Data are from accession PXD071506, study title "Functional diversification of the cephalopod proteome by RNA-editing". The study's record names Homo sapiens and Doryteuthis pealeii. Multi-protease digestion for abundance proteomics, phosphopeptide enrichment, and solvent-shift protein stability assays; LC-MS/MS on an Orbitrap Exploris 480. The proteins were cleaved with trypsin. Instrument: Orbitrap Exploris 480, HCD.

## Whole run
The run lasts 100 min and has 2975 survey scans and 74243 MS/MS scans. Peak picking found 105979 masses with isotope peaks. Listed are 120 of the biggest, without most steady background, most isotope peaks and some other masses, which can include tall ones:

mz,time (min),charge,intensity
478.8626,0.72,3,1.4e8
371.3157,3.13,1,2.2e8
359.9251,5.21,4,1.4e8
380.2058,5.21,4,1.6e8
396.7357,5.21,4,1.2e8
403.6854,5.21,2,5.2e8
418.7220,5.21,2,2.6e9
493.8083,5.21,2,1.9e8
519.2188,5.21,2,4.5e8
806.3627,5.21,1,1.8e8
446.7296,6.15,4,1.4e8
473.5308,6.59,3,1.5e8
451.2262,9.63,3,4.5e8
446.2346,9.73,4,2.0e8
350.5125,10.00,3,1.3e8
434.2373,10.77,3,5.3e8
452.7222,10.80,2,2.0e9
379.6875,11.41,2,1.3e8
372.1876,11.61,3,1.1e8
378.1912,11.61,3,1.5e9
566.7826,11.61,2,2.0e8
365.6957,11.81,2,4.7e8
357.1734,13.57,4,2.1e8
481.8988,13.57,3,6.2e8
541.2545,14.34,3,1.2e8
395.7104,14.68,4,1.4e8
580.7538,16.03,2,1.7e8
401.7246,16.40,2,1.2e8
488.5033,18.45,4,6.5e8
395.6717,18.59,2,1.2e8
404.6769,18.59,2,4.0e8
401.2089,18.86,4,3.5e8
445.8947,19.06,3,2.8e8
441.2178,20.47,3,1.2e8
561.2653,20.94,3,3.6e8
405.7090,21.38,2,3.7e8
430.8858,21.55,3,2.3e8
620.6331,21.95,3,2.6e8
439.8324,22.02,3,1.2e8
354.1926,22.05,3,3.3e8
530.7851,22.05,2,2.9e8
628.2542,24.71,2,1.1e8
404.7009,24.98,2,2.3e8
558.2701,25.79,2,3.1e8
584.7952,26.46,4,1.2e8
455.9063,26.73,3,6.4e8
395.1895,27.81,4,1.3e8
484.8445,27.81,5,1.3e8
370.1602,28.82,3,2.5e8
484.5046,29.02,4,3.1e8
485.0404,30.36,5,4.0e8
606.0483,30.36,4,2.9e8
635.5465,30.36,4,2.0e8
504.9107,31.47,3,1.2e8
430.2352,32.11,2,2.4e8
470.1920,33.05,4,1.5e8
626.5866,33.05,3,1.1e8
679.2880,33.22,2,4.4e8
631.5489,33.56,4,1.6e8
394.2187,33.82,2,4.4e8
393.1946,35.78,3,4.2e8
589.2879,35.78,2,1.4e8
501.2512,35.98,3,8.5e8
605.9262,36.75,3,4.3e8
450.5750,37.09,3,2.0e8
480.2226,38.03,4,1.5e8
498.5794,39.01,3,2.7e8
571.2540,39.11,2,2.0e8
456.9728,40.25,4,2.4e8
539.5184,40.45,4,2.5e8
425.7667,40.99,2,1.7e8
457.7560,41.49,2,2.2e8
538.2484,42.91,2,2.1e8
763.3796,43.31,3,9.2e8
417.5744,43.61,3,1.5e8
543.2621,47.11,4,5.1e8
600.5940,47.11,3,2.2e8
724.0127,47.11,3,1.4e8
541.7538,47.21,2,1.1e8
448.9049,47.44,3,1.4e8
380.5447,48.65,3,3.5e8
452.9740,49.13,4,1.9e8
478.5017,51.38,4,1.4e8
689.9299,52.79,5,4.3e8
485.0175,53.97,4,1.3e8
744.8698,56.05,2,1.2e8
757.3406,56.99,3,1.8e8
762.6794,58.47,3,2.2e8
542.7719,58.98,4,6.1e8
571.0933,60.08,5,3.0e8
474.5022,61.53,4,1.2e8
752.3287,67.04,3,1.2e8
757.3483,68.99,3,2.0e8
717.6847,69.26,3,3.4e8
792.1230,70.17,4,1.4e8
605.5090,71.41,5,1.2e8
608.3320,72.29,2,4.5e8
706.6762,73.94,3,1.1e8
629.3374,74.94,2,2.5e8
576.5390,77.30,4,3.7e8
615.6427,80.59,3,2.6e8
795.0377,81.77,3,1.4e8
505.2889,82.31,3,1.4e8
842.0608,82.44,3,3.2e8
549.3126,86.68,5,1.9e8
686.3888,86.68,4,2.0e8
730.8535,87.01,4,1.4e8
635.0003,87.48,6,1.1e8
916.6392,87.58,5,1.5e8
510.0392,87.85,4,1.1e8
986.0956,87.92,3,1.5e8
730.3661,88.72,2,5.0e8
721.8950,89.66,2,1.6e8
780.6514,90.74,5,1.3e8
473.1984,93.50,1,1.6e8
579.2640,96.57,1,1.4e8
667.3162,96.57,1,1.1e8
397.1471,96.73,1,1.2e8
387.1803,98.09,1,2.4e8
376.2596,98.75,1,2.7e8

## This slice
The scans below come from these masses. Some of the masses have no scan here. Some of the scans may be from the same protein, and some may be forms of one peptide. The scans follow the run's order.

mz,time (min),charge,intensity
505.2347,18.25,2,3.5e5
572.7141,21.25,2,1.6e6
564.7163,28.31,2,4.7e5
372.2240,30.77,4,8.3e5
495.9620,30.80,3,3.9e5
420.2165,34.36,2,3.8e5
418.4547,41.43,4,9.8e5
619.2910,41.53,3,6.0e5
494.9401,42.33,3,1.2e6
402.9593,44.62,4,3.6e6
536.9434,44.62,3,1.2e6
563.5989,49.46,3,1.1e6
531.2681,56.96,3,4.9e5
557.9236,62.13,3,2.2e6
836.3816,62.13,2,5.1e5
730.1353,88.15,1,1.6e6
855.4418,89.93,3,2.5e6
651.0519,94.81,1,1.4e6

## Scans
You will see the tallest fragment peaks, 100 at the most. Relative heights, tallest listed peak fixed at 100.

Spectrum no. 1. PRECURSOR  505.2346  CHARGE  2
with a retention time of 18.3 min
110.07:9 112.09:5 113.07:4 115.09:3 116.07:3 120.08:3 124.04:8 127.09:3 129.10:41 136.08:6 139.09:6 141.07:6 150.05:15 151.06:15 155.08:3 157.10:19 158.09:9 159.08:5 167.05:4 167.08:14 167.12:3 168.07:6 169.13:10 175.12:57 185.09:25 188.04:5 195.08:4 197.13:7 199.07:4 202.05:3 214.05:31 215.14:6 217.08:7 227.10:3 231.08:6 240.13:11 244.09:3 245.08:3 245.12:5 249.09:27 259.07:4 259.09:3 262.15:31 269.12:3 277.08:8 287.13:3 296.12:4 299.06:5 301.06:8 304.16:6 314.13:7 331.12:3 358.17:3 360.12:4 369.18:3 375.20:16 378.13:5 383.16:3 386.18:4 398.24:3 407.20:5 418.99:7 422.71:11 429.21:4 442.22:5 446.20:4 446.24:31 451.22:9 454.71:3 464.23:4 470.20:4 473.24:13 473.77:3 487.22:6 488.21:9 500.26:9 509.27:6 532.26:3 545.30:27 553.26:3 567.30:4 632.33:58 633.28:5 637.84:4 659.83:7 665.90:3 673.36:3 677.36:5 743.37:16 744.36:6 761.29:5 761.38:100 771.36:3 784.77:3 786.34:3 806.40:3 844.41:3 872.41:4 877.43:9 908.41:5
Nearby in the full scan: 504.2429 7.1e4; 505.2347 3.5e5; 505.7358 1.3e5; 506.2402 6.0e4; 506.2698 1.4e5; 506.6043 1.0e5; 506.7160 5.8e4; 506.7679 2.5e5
Peaks accounted for: 175.12 = y1, 304.16 = y2, 375.20 = y3, 446.24 = y4, 545.30 = y5, 632.33 = y6, 761.38 = y7, 908.41 = y8, 454.71 = y8++, 249.09 = b2, 378.13 = b3, 158.09 = y1-NH3, 287.13 = y2-NH3, 358.17 = y3-NH3, 429.21 = y4-NH3, 743.37 = y7-H2O, 844.41 = y8-CH4SO, 422.71 = y8-CH4SO++, 185.09 = b2-CH4SO, 231.08 = b2-H2O, 314.13 = b3-CH4SO, 360.12 = b3-H2O, 473.24 = parent-CH4SO++, 199.07 = internal ES-H2O, 217.08 = internal ES, 259.07 = internal M[+15.9949]E-H2O, 277.08 = internal M[+15.9949]E, 112.09 = imm(R-NH3)
Match: TM[+15.9949]ESVAAER (confident, 99%)

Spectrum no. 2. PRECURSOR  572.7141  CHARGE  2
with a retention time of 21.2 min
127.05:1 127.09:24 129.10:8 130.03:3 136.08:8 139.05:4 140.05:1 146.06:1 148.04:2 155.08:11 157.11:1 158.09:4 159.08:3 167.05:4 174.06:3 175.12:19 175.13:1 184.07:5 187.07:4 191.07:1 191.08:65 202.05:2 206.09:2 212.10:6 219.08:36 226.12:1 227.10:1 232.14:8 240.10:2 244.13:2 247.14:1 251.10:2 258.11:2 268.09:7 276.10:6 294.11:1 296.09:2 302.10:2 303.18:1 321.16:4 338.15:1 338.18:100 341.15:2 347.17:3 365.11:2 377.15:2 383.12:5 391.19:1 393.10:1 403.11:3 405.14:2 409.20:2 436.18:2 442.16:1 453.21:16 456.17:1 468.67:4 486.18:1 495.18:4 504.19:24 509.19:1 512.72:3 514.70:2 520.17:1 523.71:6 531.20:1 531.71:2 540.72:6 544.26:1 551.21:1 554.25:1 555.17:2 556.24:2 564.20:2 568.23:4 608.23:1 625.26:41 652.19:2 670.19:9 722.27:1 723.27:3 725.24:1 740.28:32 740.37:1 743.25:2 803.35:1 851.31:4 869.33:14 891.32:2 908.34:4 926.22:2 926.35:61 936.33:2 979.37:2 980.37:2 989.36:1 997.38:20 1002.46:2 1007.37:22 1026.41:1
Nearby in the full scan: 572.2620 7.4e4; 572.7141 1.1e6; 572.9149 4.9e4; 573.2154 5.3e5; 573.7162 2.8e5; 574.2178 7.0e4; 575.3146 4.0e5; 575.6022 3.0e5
Peaks accounted for: 175.12 = y1, 338.18 = y2, 453.21 = y3, 568.23 = y4, 625.26 = y5, 740.28 = y6, 869.33 = y7, 926.35 = y8, 997.38 = y9, 219.08 = b2, 276.10 = b3, 405.14 = b4, 520.17 = b5, 157.11 = y1-H2O, 158.09 = y1-NH3, 321.16 = y2-NH3, 436.18 = y3-NH3, 551.21 = y4-NH3, 608.23 = y5-NH3, 722.27 = y6-H2O, 851.31 = y7-H2O, 908.34 = y8-H2O, 979.37 = y9-H2O, 155.08 = b2-CH4SO, 212.10 = b3-CH4SO, 341.15 = b4-CH4SO, 456.17 = b5-CH4SO, 743.25 = b8-CH4SO, 191.08 = a2, 377.15 = a4, 540.72 = parent-CH4SO++, 564.20 = parent-NH3++, 159.08 = internal GE-CO, 187.07 = internal GE, 240.10 = internal AGE-H2O, 258.11 = internal AGE, 302.10 = internal GED, 403.11 = internal DGDD, 136.08 = imm(Y), 980.37 = y9-H2O M+1
Match: M[+15.9949]AGEDGDDYR (confident, 99%)

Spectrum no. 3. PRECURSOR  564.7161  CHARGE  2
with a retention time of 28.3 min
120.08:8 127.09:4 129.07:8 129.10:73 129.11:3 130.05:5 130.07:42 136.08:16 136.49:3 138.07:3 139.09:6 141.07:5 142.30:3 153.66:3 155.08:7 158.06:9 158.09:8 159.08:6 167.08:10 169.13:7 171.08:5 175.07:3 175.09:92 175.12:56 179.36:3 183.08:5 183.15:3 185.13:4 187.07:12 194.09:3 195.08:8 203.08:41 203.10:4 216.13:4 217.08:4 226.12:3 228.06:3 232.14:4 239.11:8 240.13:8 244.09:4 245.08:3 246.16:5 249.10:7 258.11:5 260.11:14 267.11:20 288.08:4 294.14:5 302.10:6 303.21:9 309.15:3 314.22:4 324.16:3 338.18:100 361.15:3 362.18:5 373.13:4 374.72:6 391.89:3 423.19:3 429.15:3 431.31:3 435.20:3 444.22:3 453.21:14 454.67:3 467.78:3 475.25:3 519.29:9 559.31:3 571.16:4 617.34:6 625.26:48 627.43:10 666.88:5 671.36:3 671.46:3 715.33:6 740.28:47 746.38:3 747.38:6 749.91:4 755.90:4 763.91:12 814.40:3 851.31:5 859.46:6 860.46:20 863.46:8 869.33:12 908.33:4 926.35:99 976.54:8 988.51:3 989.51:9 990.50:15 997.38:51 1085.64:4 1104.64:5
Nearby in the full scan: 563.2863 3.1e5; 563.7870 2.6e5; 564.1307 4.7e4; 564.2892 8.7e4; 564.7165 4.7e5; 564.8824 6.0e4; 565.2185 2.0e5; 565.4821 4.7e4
Relative to scan 2, this peptide measures about 16.00 Da lighter. Shared peaks include that scan's y1, y2, y3, y5, y6, y7, y8 and y9. Moved by the same mass: scan 2's b2 to 203.08, b3 to 260.11.
Peaks accounted for: 175.12 = y1, 338.18 = y2, 453.21 = y3, 625.26 = y5, 740.28 = y6, 869.33 = y7, 926.35 = y8, 997.38 = y9, 203.08 = b2, 260.11 = b3, 158.09 = y1-NH3, 435.20 = y3-H2O, 851.31 = y7-H2O, 454.67 = y8-H2O++, 175.09 = a2, 129.07 = internal AG, 159.08 = internal GE-CO, 187.07 = internal GE, 217.08 = internal ED-CO, 245.08 = internal ED, 258.11 = internal AGE, 288.08 = internal DGD, 302.10 = internal GED, 373.13 = internal AGED, 129.11 = imm(R), 136.08 = imm(Y)
Match: MAGEDGDDYR (confident, 99%)

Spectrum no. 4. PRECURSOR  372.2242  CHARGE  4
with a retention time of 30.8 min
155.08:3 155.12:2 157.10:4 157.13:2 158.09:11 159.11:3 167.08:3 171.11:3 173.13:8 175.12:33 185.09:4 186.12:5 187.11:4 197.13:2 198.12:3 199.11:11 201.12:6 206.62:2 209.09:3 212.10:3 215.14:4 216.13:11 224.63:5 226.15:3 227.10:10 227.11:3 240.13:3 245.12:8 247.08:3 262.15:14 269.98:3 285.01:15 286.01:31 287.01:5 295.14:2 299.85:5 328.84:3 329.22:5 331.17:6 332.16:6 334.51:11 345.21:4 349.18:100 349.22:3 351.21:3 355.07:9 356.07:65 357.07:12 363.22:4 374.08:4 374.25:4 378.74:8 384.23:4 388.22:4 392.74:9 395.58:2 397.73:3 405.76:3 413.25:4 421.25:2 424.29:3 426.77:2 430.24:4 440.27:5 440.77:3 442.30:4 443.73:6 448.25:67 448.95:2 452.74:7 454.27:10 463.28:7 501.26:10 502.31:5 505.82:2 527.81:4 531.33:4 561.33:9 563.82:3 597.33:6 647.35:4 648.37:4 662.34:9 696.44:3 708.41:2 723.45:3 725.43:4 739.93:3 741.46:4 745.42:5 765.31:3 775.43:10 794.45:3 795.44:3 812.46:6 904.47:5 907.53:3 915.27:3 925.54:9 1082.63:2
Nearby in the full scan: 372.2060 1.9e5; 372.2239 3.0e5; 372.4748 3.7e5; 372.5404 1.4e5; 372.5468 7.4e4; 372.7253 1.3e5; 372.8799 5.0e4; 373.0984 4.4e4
Peaks accounted for: 175.12 = y1, 262.15 = y2, 349.18 = y3, 448.25 = y4, 224.63 = y4++, 561.33 = y5, 648.37 = y6, 745.42 = y7, 201.12 = b2, 329.22 = b3, 442.30 = b4, 741.46 = b7, 925.54 = b9, 463.28 = b9++, 158.09 = y1-NH3, 245.12 = y2-NH3, 331.17 = y3-H2O, 332.16 = y3-NH3, 430.24 = y4-H2O, 424.29 = b4-H2O, 723.45 = b7-H2O, 907.53 = b9-H2O, 454.27 = b9-H2O++, 173.13 = a2, 157.10 = internal PS-CO, 159.11 = internal VS-CO, 167.08 = internal PS-H2O, 171.11 = internal IG, 185.09 = internal PS, 186.12 = internal GK, 187.11 = internal VS, 198.12 = internal SK-H2O, 212.10 = internal NP, 216.13 = internal SK, 413.25 = internal IGKN
Match: LSKIGKNPSIVSSR (confident, 99%)

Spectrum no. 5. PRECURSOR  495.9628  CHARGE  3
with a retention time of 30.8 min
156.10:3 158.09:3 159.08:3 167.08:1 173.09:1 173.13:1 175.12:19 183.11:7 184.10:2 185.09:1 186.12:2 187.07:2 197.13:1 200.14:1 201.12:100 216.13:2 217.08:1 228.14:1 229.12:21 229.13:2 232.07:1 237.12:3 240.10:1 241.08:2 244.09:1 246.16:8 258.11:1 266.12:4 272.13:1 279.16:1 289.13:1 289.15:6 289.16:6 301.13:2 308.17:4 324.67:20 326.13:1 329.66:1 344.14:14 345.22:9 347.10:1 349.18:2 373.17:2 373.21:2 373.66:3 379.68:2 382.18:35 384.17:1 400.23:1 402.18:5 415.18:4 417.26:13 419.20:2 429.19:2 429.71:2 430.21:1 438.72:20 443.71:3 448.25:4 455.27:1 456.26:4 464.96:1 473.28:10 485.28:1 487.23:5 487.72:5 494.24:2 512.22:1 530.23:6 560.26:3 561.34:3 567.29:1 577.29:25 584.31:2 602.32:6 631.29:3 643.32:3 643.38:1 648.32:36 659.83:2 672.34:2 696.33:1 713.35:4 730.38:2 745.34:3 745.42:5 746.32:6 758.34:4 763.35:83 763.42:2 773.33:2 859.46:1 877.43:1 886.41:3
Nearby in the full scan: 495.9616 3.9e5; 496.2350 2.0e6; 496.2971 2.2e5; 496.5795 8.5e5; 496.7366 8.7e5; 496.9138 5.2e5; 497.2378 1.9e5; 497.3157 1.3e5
The same neutral mass as scan 4, at another charge and at about the same time. The peaks in common include that scan's b2, y1, y3, y4, y5 and y7.
Peaks accounted for: 175.12 = y1, 349.18 = y3, 448.25 = y4, 561.34 = y5, 745.42 = y7, 373.21 = y7++, 859.46 = y8, 643.38 = y12++, 201.12 = b2, 158.09 = y1-NH3, 485.28 = y9-H2O++, 183.11 = b2-H2O, 173.13 = a2
Match: LSKIGKNPSIVSSR (confident, 98%)

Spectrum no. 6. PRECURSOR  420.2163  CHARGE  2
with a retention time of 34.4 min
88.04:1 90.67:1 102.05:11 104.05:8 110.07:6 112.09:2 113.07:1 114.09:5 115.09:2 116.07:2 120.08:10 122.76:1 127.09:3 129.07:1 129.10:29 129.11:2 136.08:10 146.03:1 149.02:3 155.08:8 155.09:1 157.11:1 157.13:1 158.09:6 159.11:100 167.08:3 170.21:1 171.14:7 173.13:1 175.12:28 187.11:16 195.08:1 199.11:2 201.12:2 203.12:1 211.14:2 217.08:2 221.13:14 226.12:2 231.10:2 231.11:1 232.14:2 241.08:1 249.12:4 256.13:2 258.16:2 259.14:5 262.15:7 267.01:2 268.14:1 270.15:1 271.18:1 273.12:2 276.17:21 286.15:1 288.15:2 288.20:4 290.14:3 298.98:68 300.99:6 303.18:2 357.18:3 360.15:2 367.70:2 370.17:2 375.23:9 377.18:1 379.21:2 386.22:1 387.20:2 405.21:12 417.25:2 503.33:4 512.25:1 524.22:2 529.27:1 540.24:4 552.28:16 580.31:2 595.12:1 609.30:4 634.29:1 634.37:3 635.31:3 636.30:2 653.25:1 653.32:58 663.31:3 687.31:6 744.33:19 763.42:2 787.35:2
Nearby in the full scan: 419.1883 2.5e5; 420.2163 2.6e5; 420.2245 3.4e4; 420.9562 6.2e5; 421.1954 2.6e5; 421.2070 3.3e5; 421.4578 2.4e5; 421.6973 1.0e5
Peaks accounted for: 175.12 = y1, 276.17 = y2, 405.21 = y3, 552.28 = y4, 653.32 = y5, 187.11 = b2, 288.15 = b3, 157.11 = y1-H2O, 158.09 = y1-NH3, 258.16 = y2-H2O, 259.14 = y2-NH3, 387.20 = y3-H2O, 635.31 = y5-H2O, 636.30 = y5-NH3, 367.70 = y6-H2O++, 270.15 = b3-H2O, 159.11 = a2, 173.13 = internal VT-CO, 201.12 = internal VT, 221.13 = internal TF-CO, 231.10 = internal ET, 231.11 = internal TF-H2O, 249.12 = internal TF, 102.05 = imm(E), 112.09 = imm(R-NH3), 120.08 = imm(F)
Match: SVTFETR (confident, 99%)

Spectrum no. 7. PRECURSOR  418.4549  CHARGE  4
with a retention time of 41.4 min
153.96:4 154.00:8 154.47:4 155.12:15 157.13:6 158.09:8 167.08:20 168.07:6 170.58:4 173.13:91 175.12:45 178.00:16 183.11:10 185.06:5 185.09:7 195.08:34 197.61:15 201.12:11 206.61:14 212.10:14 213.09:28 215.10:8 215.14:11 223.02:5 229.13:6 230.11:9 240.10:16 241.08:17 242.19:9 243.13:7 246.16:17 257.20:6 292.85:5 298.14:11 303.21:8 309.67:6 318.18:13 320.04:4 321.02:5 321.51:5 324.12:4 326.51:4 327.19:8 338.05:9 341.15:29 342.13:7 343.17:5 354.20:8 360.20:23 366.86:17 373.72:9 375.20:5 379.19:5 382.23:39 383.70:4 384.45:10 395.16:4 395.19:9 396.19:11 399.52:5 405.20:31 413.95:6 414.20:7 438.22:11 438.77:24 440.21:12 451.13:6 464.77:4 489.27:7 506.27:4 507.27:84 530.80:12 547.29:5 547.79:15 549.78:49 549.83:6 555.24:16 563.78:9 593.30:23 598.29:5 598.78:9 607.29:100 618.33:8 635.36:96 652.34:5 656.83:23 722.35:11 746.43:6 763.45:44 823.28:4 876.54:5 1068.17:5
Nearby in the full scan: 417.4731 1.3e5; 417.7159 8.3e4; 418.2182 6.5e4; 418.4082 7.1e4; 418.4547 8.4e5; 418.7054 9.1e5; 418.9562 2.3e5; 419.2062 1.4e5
Peaks accounted for: 175.12 = y1, 246.16 = y2, 360.20 = y3, 507.27 = y4, 635.36 = y5, 318.18 = y5++, 763.45 = y6, 382.23 = y6++, 876.54 = y7, 438.77 = y7++, 292.85 = y7+++, 549.78 = y8++, 366.86 = y8+++, 607.29 = y9++, 405.20 = y9+++, 656.83 = y10++, 438.22 = y10+++, 158.09 = y1-NH3, 229.13 = y2-NH3, 343.17 = y3-NH3, 618.33 = y5-NH3, 309.67 = y5-NH3++, 746.43 = y6-NH3, 373.72 = y6-NH3++, 598.29 = y9-H2O++, 598.78 = y9-NH3++, 240.10 = b2-H2O, 241.08 = b2-NH3, 341.15 = b3-H2O, 342.13 = b3-NH3, 440.21 = b4-H2O, 555.24 = b5-H2O, 230.11 = a2, 413.95 = parent-H2O++++, 414.20 = parent-NH3++++, 173.13 = internal TV-CO, 183.11 = internal TV-H2O, 201.12 = internal TV, 215.10 = internal VD, 242.19 = internal LK, 257.20 = internal KK, 338.05 = internal DC[+119.0041], 451.13 = internal DC[+119.0041]L
Match: QETVDC[+119.0041]LKKFNAR (fairly confident, 90%)

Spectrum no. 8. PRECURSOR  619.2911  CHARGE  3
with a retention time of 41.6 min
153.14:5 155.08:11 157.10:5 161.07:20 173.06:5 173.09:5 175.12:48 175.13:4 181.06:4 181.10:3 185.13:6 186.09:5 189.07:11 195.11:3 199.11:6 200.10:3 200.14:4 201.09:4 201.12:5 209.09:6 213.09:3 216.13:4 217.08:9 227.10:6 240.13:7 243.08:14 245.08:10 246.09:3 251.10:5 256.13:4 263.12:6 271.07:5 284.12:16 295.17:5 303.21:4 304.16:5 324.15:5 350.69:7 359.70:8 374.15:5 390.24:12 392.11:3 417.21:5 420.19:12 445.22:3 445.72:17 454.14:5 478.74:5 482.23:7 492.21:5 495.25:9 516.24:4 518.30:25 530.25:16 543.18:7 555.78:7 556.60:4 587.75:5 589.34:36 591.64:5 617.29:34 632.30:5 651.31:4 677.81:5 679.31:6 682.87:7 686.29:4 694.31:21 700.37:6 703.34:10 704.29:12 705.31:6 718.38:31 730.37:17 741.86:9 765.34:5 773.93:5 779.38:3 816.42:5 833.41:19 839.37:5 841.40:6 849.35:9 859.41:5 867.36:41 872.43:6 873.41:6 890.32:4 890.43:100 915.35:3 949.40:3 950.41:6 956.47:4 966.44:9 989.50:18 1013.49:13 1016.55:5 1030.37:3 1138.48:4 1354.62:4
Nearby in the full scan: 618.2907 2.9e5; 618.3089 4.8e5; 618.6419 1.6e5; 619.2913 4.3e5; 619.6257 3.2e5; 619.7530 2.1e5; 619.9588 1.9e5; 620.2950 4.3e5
Peaks accounted for: -
Match: none found

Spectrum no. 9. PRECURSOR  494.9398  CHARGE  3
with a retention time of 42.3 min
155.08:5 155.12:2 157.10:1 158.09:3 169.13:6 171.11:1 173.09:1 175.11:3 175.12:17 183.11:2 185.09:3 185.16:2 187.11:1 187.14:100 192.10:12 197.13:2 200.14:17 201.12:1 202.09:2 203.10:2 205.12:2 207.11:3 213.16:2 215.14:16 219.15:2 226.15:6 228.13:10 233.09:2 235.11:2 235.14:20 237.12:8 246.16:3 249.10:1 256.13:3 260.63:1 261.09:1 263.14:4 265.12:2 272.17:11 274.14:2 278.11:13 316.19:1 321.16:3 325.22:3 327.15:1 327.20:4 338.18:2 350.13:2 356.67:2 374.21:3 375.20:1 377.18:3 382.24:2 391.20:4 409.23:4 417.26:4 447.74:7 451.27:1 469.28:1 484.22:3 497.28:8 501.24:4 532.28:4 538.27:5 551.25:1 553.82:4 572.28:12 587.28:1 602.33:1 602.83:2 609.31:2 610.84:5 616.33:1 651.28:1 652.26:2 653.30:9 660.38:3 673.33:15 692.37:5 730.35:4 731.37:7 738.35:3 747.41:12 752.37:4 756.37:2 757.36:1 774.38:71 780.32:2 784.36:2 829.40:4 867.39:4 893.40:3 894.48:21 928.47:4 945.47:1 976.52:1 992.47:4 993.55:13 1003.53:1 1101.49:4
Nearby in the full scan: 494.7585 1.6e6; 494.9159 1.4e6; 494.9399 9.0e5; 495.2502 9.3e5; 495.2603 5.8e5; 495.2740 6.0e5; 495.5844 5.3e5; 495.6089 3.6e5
Peaks accounted for: -
Match: no reliable match

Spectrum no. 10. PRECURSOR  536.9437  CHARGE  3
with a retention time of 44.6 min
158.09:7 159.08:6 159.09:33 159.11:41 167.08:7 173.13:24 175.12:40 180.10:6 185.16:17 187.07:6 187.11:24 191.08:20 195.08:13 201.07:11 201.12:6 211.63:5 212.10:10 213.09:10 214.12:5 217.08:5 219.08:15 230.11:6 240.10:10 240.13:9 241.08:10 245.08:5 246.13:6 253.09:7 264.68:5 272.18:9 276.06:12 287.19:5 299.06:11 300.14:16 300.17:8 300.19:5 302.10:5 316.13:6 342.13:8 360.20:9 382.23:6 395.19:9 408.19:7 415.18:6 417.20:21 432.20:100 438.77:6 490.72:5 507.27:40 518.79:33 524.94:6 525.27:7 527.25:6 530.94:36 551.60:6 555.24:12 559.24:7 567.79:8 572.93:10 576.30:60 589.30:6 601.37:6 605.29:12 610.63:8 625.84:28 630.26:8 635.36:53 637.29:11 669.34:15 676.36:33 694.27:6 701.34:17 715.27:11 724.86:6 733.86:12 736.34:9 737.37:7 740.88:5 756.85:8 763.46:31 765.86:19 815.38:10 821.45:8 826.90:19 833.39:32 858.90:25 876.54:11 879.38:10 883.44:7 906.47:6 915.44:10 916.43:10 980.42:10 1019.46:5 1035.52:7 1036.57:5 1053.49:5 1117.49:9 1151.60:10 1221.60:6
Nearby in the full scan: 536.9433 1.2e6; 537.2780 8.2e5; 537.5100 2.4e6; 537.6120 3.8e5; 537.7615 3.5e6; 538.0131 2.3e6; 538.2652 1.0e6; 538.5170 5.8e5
Relative to scan 7, the neutral mass is about 61.98 Da lighter. The peaks in common include scan 7's y1, y3, y4, y5, y6, y6++, y7 and y7++. Moved by the same mass, divided by the ion's charge: scan 7's y8++ to 518.79, y9++ to 576.30, y10++ to 625.84.
Peaks accounted for: 175.12 = y1, 360.20 = y3, 507.27 = y4, 635.36 = y5, 763.46 = y6, 382.23 = y6++, 876.54 = y7, 438.77 = y7++, 1036.57 = y8, 518.79 = y8++, 1151.60 = y9, 576.30 = y9++, 625.84 = y10++, 676.36 = y11++, 740.88 = y12++, 158.09 = y1-NH3, 567.79 = y9-NH3++, 240.10 = b2-H2O, 241.08 = b2-NH3, 342.13 = b3-NH3, 555.24 = b5-H2O, 715.27 = b6-H2O, 230.11 = a2, 530.94 = parent-H2O+++
Match: QETVDC[+57.0215]LKKFNAR (confident, 99%)

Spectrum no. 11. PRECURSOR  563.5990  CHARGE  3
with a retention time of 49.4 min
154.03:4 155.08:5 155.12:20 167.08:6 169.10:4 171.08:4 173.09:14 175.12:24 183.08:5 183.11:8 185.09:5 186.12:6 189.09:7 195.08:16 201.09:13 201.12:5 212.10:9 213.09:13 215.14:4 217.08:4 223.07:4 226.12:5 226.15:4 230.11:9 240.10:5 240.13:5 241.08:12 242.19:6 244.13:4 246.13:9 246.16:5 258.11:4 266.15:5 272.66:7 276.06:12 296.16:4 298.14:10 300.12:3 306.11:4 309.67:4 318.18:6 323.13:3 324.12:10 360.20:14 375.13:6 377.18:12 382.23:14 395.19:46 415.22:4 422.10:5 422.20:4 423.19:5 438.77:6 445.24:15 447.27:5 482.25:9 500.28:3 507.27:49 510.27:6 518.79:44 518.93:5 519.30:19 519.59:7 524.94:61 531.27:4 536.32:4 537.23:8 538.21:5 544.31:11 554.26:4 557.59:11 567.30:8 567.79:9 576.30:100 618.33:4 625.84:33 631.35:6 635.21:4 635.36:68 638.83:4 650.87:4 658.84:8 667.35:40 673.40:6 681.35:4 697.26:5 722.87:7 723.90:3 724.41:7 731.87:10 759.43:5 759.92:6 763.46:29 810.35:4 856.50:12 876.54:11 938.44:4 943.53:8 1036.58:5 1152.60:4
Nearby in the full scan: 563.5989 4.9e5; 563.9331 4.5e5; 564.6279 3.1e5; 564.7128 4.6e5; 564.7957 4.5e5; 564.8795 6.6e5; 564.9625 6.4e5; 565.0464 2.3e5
Against scan 10, the neutral mass is about 79.97 Da heavier. Recurring here: that scan's y6, y6++, y7, y7++, y8, y8++, y9++ and y10++.
Peaks accounted for: 175.12 = y1, 246.16 = y2, 360.20 = y3, 507.27 = y4, 635.36 = y5, 318.18 = y5++, 763.46 = y6, 382.23 = y6++, 876.54 = y7, 438.77 = y7++, 1036.58 = y8, 518.79 = y8++, 576.30 = y9++, 625.84 = y10++, 258.11 = b2, 618.33 = y5-NH3, 309.67 = y5-NH3++, 510.27 = y8-NH3++, 567.30 = y9-H2O++, 567.79 = y9-NH3++, 667.35 = y11-H3PO4++, 731.87 = y12-H3PO4++, 240.10 = b2-H2O, 241.08 = b2-NH3, 422.10 = b3-NH3, 635.21 = b5-H2O, 230.11 = a2, 557.59 = parent-H2O+++, 242.19 = internal LK, 276.06 = internal DC[+57.0215], 375.13 = internal VDC[+57.0215]
Match: QET[+79.9663]VDC[+57.0215]LKKFNAR (confident, 99%)

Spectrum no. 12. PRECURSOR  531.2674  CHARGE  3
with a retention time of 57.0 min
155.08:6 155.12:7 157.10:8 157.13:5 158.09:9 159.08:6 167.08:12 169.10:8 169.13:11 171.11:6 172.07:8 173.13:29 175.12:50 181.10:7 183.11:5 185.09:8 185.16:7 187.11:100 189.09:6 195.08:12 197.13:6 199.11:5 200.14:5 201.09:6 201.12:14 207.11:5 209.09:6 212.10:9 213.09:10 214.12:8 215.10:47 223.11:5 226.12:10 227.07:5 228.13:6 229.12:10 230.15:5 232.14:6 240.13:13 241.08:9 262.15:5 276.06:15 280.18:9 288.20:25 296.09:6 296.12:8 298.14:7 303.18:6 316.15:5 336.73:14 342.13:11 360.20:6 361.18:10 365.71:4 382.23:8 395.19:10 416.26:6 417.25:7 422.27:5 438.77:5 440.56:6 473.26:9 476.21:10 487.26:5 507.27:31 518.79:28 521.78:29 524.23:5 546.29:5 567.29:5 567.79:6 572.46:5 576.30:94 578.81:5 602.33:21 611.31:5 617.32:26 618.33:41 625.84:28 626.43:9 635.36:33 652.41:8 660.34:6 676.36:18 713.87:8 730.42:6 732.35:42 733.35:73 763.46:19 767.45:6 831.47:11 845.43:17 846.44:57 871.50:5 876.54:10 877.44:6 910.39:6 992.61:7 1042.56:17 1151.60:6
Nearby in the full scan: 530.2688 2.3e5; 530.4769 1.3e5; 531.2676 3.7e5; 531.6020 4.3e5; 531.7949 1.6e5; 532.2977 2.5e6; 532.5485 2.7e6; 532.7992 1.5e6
Against scan 10, the neutral mass is about 17.03 Da lighter. Shared peaks include that scan's y6++, y7, y7++, y8++, y9, y9++, y10++ and y11++.
Peaks accounted for: 175.12 = y1, 360.20 = y3, 507.27 = y4, 635.36 = y5, 763.46 = y6, 382.23 = y6++, 876.54 = y7, 438.77 = y7++, 518.79 = y8++, 1151.60 = y9, 576.30 = y9++, 625.84 = y10++, 676.36 = y11++, 241.08 = b2, 342.13 = b3, 158.09 = y1-NH3, 567.29 = y9-H2O++, 567.79 = y9-NH3++, 617.32 = y10-NH3++, 213.09 = a2, 298.14 = internal TVD-H2O, 316.15 = internal TVD
Match: [-17.0265]-QETVDC[+57.0215]LKKFNAR (confident, 99%)

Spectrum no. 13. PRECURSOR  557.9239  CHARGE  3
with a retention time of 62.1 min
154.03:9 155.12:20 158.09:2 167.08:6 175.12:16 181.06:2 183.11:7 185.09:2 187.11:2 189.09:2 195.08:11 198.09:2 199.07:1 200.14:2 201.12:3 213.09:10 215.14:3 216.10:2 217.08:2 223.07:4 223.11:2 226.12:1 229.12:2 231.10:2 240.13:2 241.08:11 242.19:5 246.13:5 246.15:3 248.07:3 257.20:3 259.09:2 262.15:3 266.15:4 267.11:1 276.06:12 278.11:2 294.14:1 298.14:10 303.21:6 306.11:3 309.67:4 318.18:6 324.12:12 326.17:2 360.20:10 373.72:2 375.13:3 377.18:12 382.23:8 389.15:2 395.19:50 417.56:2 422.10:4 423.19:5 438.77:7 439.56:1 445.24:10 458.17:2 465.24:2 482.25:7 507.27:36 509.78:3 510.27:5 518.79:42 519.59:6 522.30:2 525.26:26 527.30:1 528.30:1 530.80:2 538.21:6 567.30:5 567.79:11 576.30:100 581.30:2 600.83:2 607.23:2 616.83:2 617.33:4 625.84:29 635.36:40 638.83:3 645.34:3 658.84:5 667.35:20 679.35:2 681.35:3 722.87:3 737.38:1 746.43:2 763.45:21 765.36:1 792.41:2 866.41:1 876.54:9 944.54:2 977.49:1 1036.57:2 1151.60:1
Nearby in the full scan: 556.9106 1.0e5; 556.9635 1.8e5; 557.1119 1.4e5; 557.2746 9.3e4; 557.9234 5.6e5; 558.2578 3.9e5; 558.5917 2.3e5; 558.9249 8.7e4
Compared with scan 11, this peptide measures about 17.03 Da lighter. The peaks in common include that scan's y6, y6++, y7, y7++, y8, y8++, y9++ and y10++. Shifted by that mass: scan 11's b2 to 241.08.
Peaks accounted for: 175.12 = y1, 246.15 = y2, 360.20 = y3, 507.27 = y4, 635.36 = y5, 318.18 = y5++, 763.45 = y6, 382.23 = y6++, 876.54 = y7, 438.77 = y7++, 1036.57 = y8, 518.79 = y8++, 1151.60 = y9, 576.30 = y9++, 625.84 = y10++, 417.56 = y10+++, 241.08 = b2, 422.10 = b3, 158.09 = y1-NH3, 309.67 = y5-NH3++, 746.43 = y6-NH3, 373.72 = y6-NH3++, 510.27 = y8-NH3++, 567.30 = y9-H2O++, 567.79 = y9-NH3++, 616.83 = y10-H2O++, 667.35 = y11-H3PO4++, 223.07 = b2-H2O, 324.12 = b3-H3PO4, 423.19 = b4-H3PO4, 538.21 = b5-H3PO4, 213.09 = a2, 525.26 = parent-H3PO4+++, 242.19 = internal LK, 248.07 = internal DC[+57.0215]-CO, 257.20 = internal KK, 276.06 = internal DC[+57.0215], 375.13 = internal VDC[+57.0215], 389.15 = internal DC[+57.0215]L
Match: [-17.0265]-QET[+79.9663]VDC[+57.0215]LKKFNAR (confident, 99%)

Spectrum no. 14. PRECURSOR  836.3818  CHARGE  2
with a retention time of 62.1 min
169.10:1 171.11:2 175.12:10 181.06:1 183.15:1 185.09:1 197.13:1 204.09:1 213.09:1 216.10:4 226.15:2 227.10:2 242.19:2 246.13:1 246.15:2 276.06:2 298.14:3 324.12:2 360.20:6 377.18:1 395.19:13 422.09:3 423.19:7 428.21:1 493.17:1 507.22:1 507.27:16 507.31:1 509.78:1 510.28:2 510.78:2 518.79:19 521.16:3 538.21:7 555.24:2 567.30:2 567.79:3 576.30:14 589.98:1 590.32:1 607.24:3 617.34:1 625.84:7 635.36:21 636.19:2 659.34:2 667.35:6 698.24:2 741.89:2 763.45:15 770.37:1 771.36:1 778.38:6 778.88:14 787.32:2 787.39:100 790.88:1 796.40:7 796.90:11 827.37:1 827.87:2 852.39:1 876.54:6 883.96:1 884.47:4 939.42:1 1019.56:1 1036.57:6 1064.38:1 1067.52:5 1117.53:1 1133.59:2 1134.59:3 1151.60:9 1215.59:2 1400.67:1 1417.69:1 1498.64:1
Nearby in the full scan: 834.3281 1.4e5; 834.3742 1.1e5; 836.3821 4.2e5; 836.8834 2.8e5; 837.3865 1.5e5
The same neutral mass as scan 13, at another charge and at about the same time. Shared peaks include scan 13's y5, y6, y7, y8, y8++, y9, y9++ and y10++.
Peaks accounted for: 175.12 = y1, 246.15 = y2, 360.20 = y3, 507.27 = y4, 635.36 = y5, 763.45 = y6, 876.54 = y7, 1036.57 = y8, 518.79 = y8++, 1151.60 = y9, 576.30 = y9++, 625.84 = y10++, 422.09 = b3, 521.16 = b4, 636.19 = b5, 510.28 = y8-NH3++, 1133.59 = y9-H2O, 567.30 = y9-H2O++, 567.79 = y9-NH3++, 667.35 = y11-H3PO4++, 324.12 = b3-H3PO4, 423.19 = b4-H3PO4, 538.21 = b5-H3PO4, 698.24 = b6-H3PO4, 939.42 = b8-H3PO4, 1067.52 = b9-H3PO4, 213.09 = a2, 493.17 = a4, 787.39 = parent-H3PO4++, 827.37 = parent-H2O++, 827.87 = parent-NH3++, 242.19 = internal LK, 276.06 = internal DC[+57.0215], 510.78 = y8-NH3++ M+1, 1134.59 = y9-H2O M+1
Match: [-17.0265]-QET[+79.9663]VDC[+57.0215]LKKFNAR (confident, 99%)

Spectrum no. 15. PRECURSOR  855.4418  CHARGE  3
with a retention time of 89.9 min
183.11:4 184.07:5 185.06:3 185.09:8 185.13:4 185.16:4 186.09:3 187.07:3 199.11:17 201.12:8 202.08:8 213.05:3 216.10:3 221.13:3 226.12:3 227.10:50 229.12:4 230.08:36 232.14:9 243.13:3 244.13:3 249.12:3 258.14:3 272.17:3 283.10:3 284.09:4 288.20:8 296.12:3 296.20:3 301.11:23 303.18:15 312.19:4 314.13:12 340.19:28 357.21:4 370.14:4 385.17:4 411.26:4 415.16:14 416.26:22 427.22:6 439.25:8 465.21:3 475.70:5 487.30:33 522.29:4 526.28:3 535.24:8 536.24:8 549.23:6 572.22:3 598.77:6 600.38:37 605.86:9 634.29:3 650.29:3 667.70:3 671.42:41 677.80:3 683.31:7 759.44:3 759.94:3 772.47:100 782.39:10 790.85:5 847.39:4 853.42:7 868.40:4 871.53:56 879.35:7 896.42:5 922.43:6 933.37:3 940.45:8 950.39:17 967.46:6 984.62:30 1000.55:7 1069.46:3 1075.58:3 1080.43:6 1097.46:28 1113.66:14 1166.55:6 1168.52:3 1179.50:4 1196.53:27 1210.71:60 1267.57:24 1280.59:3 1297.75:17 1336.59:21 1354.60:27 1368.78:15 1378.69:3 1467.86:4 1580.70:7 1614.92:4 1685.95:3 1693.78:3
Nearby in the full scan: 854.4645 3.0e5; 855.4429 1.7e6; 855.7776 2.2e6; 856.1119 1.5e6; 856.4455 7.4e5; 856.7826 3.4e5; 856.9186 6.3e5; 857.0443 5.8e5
Peaks accounted for: 671.42 = y6, 1297.75 = y12, 1467.86 = y14, 1614.92 = y15, 950.39 = b8, 1097.46 = b9, 1168.52 = b10, 1267.57 = b11, 933.37 = b8-NH3, 1080.43 = b9-NH3
Match: FPVDLS[+79.9663]NPFAVATVLNQEPGKLK (tentative, 60%)

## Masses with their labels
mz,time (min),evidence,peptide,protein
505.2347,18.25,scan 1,TM[+15.9949]ESVAAER,HCN channel protein (A0A0U2UTV7)
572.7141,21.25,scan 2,M[+15.9949]AGEDGDDYR,HCN channel protein (A0A0U2UTV7)
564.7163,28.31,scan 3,MAGEDGDDYR,HCN channel protein (A0A0U2UTV7)
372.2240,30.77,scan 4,LSKIGKNPSIVSSR,HCN channel protein (A0A0U2UTV7)
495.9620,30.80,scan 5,LSKIGKNPSIVSSR,HCN channel protein (A0A0U2UTV7)
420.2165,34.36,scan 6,SVTFETR,HCN channel protein (A0A0U2UTV7)
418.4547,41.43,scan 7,QETVDC[+119.0041]LKKFNAR,CAMK2D (or a close relative)
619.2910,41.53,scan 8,unknown,-
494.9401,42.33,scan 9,unknown,-
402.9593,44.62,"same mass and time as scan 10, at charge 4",QETVDC[+57.0215]LKKFNAR,CAMK2D (or a close relative)
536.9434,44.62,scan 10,QETVDC[+57.0215]LKKFNAR,CAMK2D (or a close relative)
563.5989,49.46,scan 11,QET[+79.9663]VDC[+57.0215]LKKFNAR,CAMK2D (or a close relative)
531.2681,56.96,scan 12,[-17.0265]-QETVDC[+57.0215]LKKFNAR,CAMK2D (or a close relative)
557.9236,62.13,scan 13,[-17.0265]-QET[+79.9663]VDC[+57.0215]LKKFNAR,CAMK2D (or a close relative)
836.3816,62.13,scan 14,[-17.0265]-QET[+79.9663]VDC[+57.0215]LKKFNAR,CAMK2D (or a close relative)
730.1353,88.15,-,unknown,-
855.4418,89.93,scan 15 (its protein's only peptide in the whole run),FPVDLS[+79.9663]NPFAVATVLNQEPGKLK (uncertain),"CFAP221, if the peptide is right (rests on one peptide)"
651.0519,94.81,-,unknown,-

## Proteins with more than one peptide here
- Scans 1, 2, 3, 4, 5 and 6: 4 peptides of HCN channel protein (A0A0U2UTV7, Doryteuthis pealeii). These scans cover residues 579-601, 671-680 and 878-884 of its 958 residues.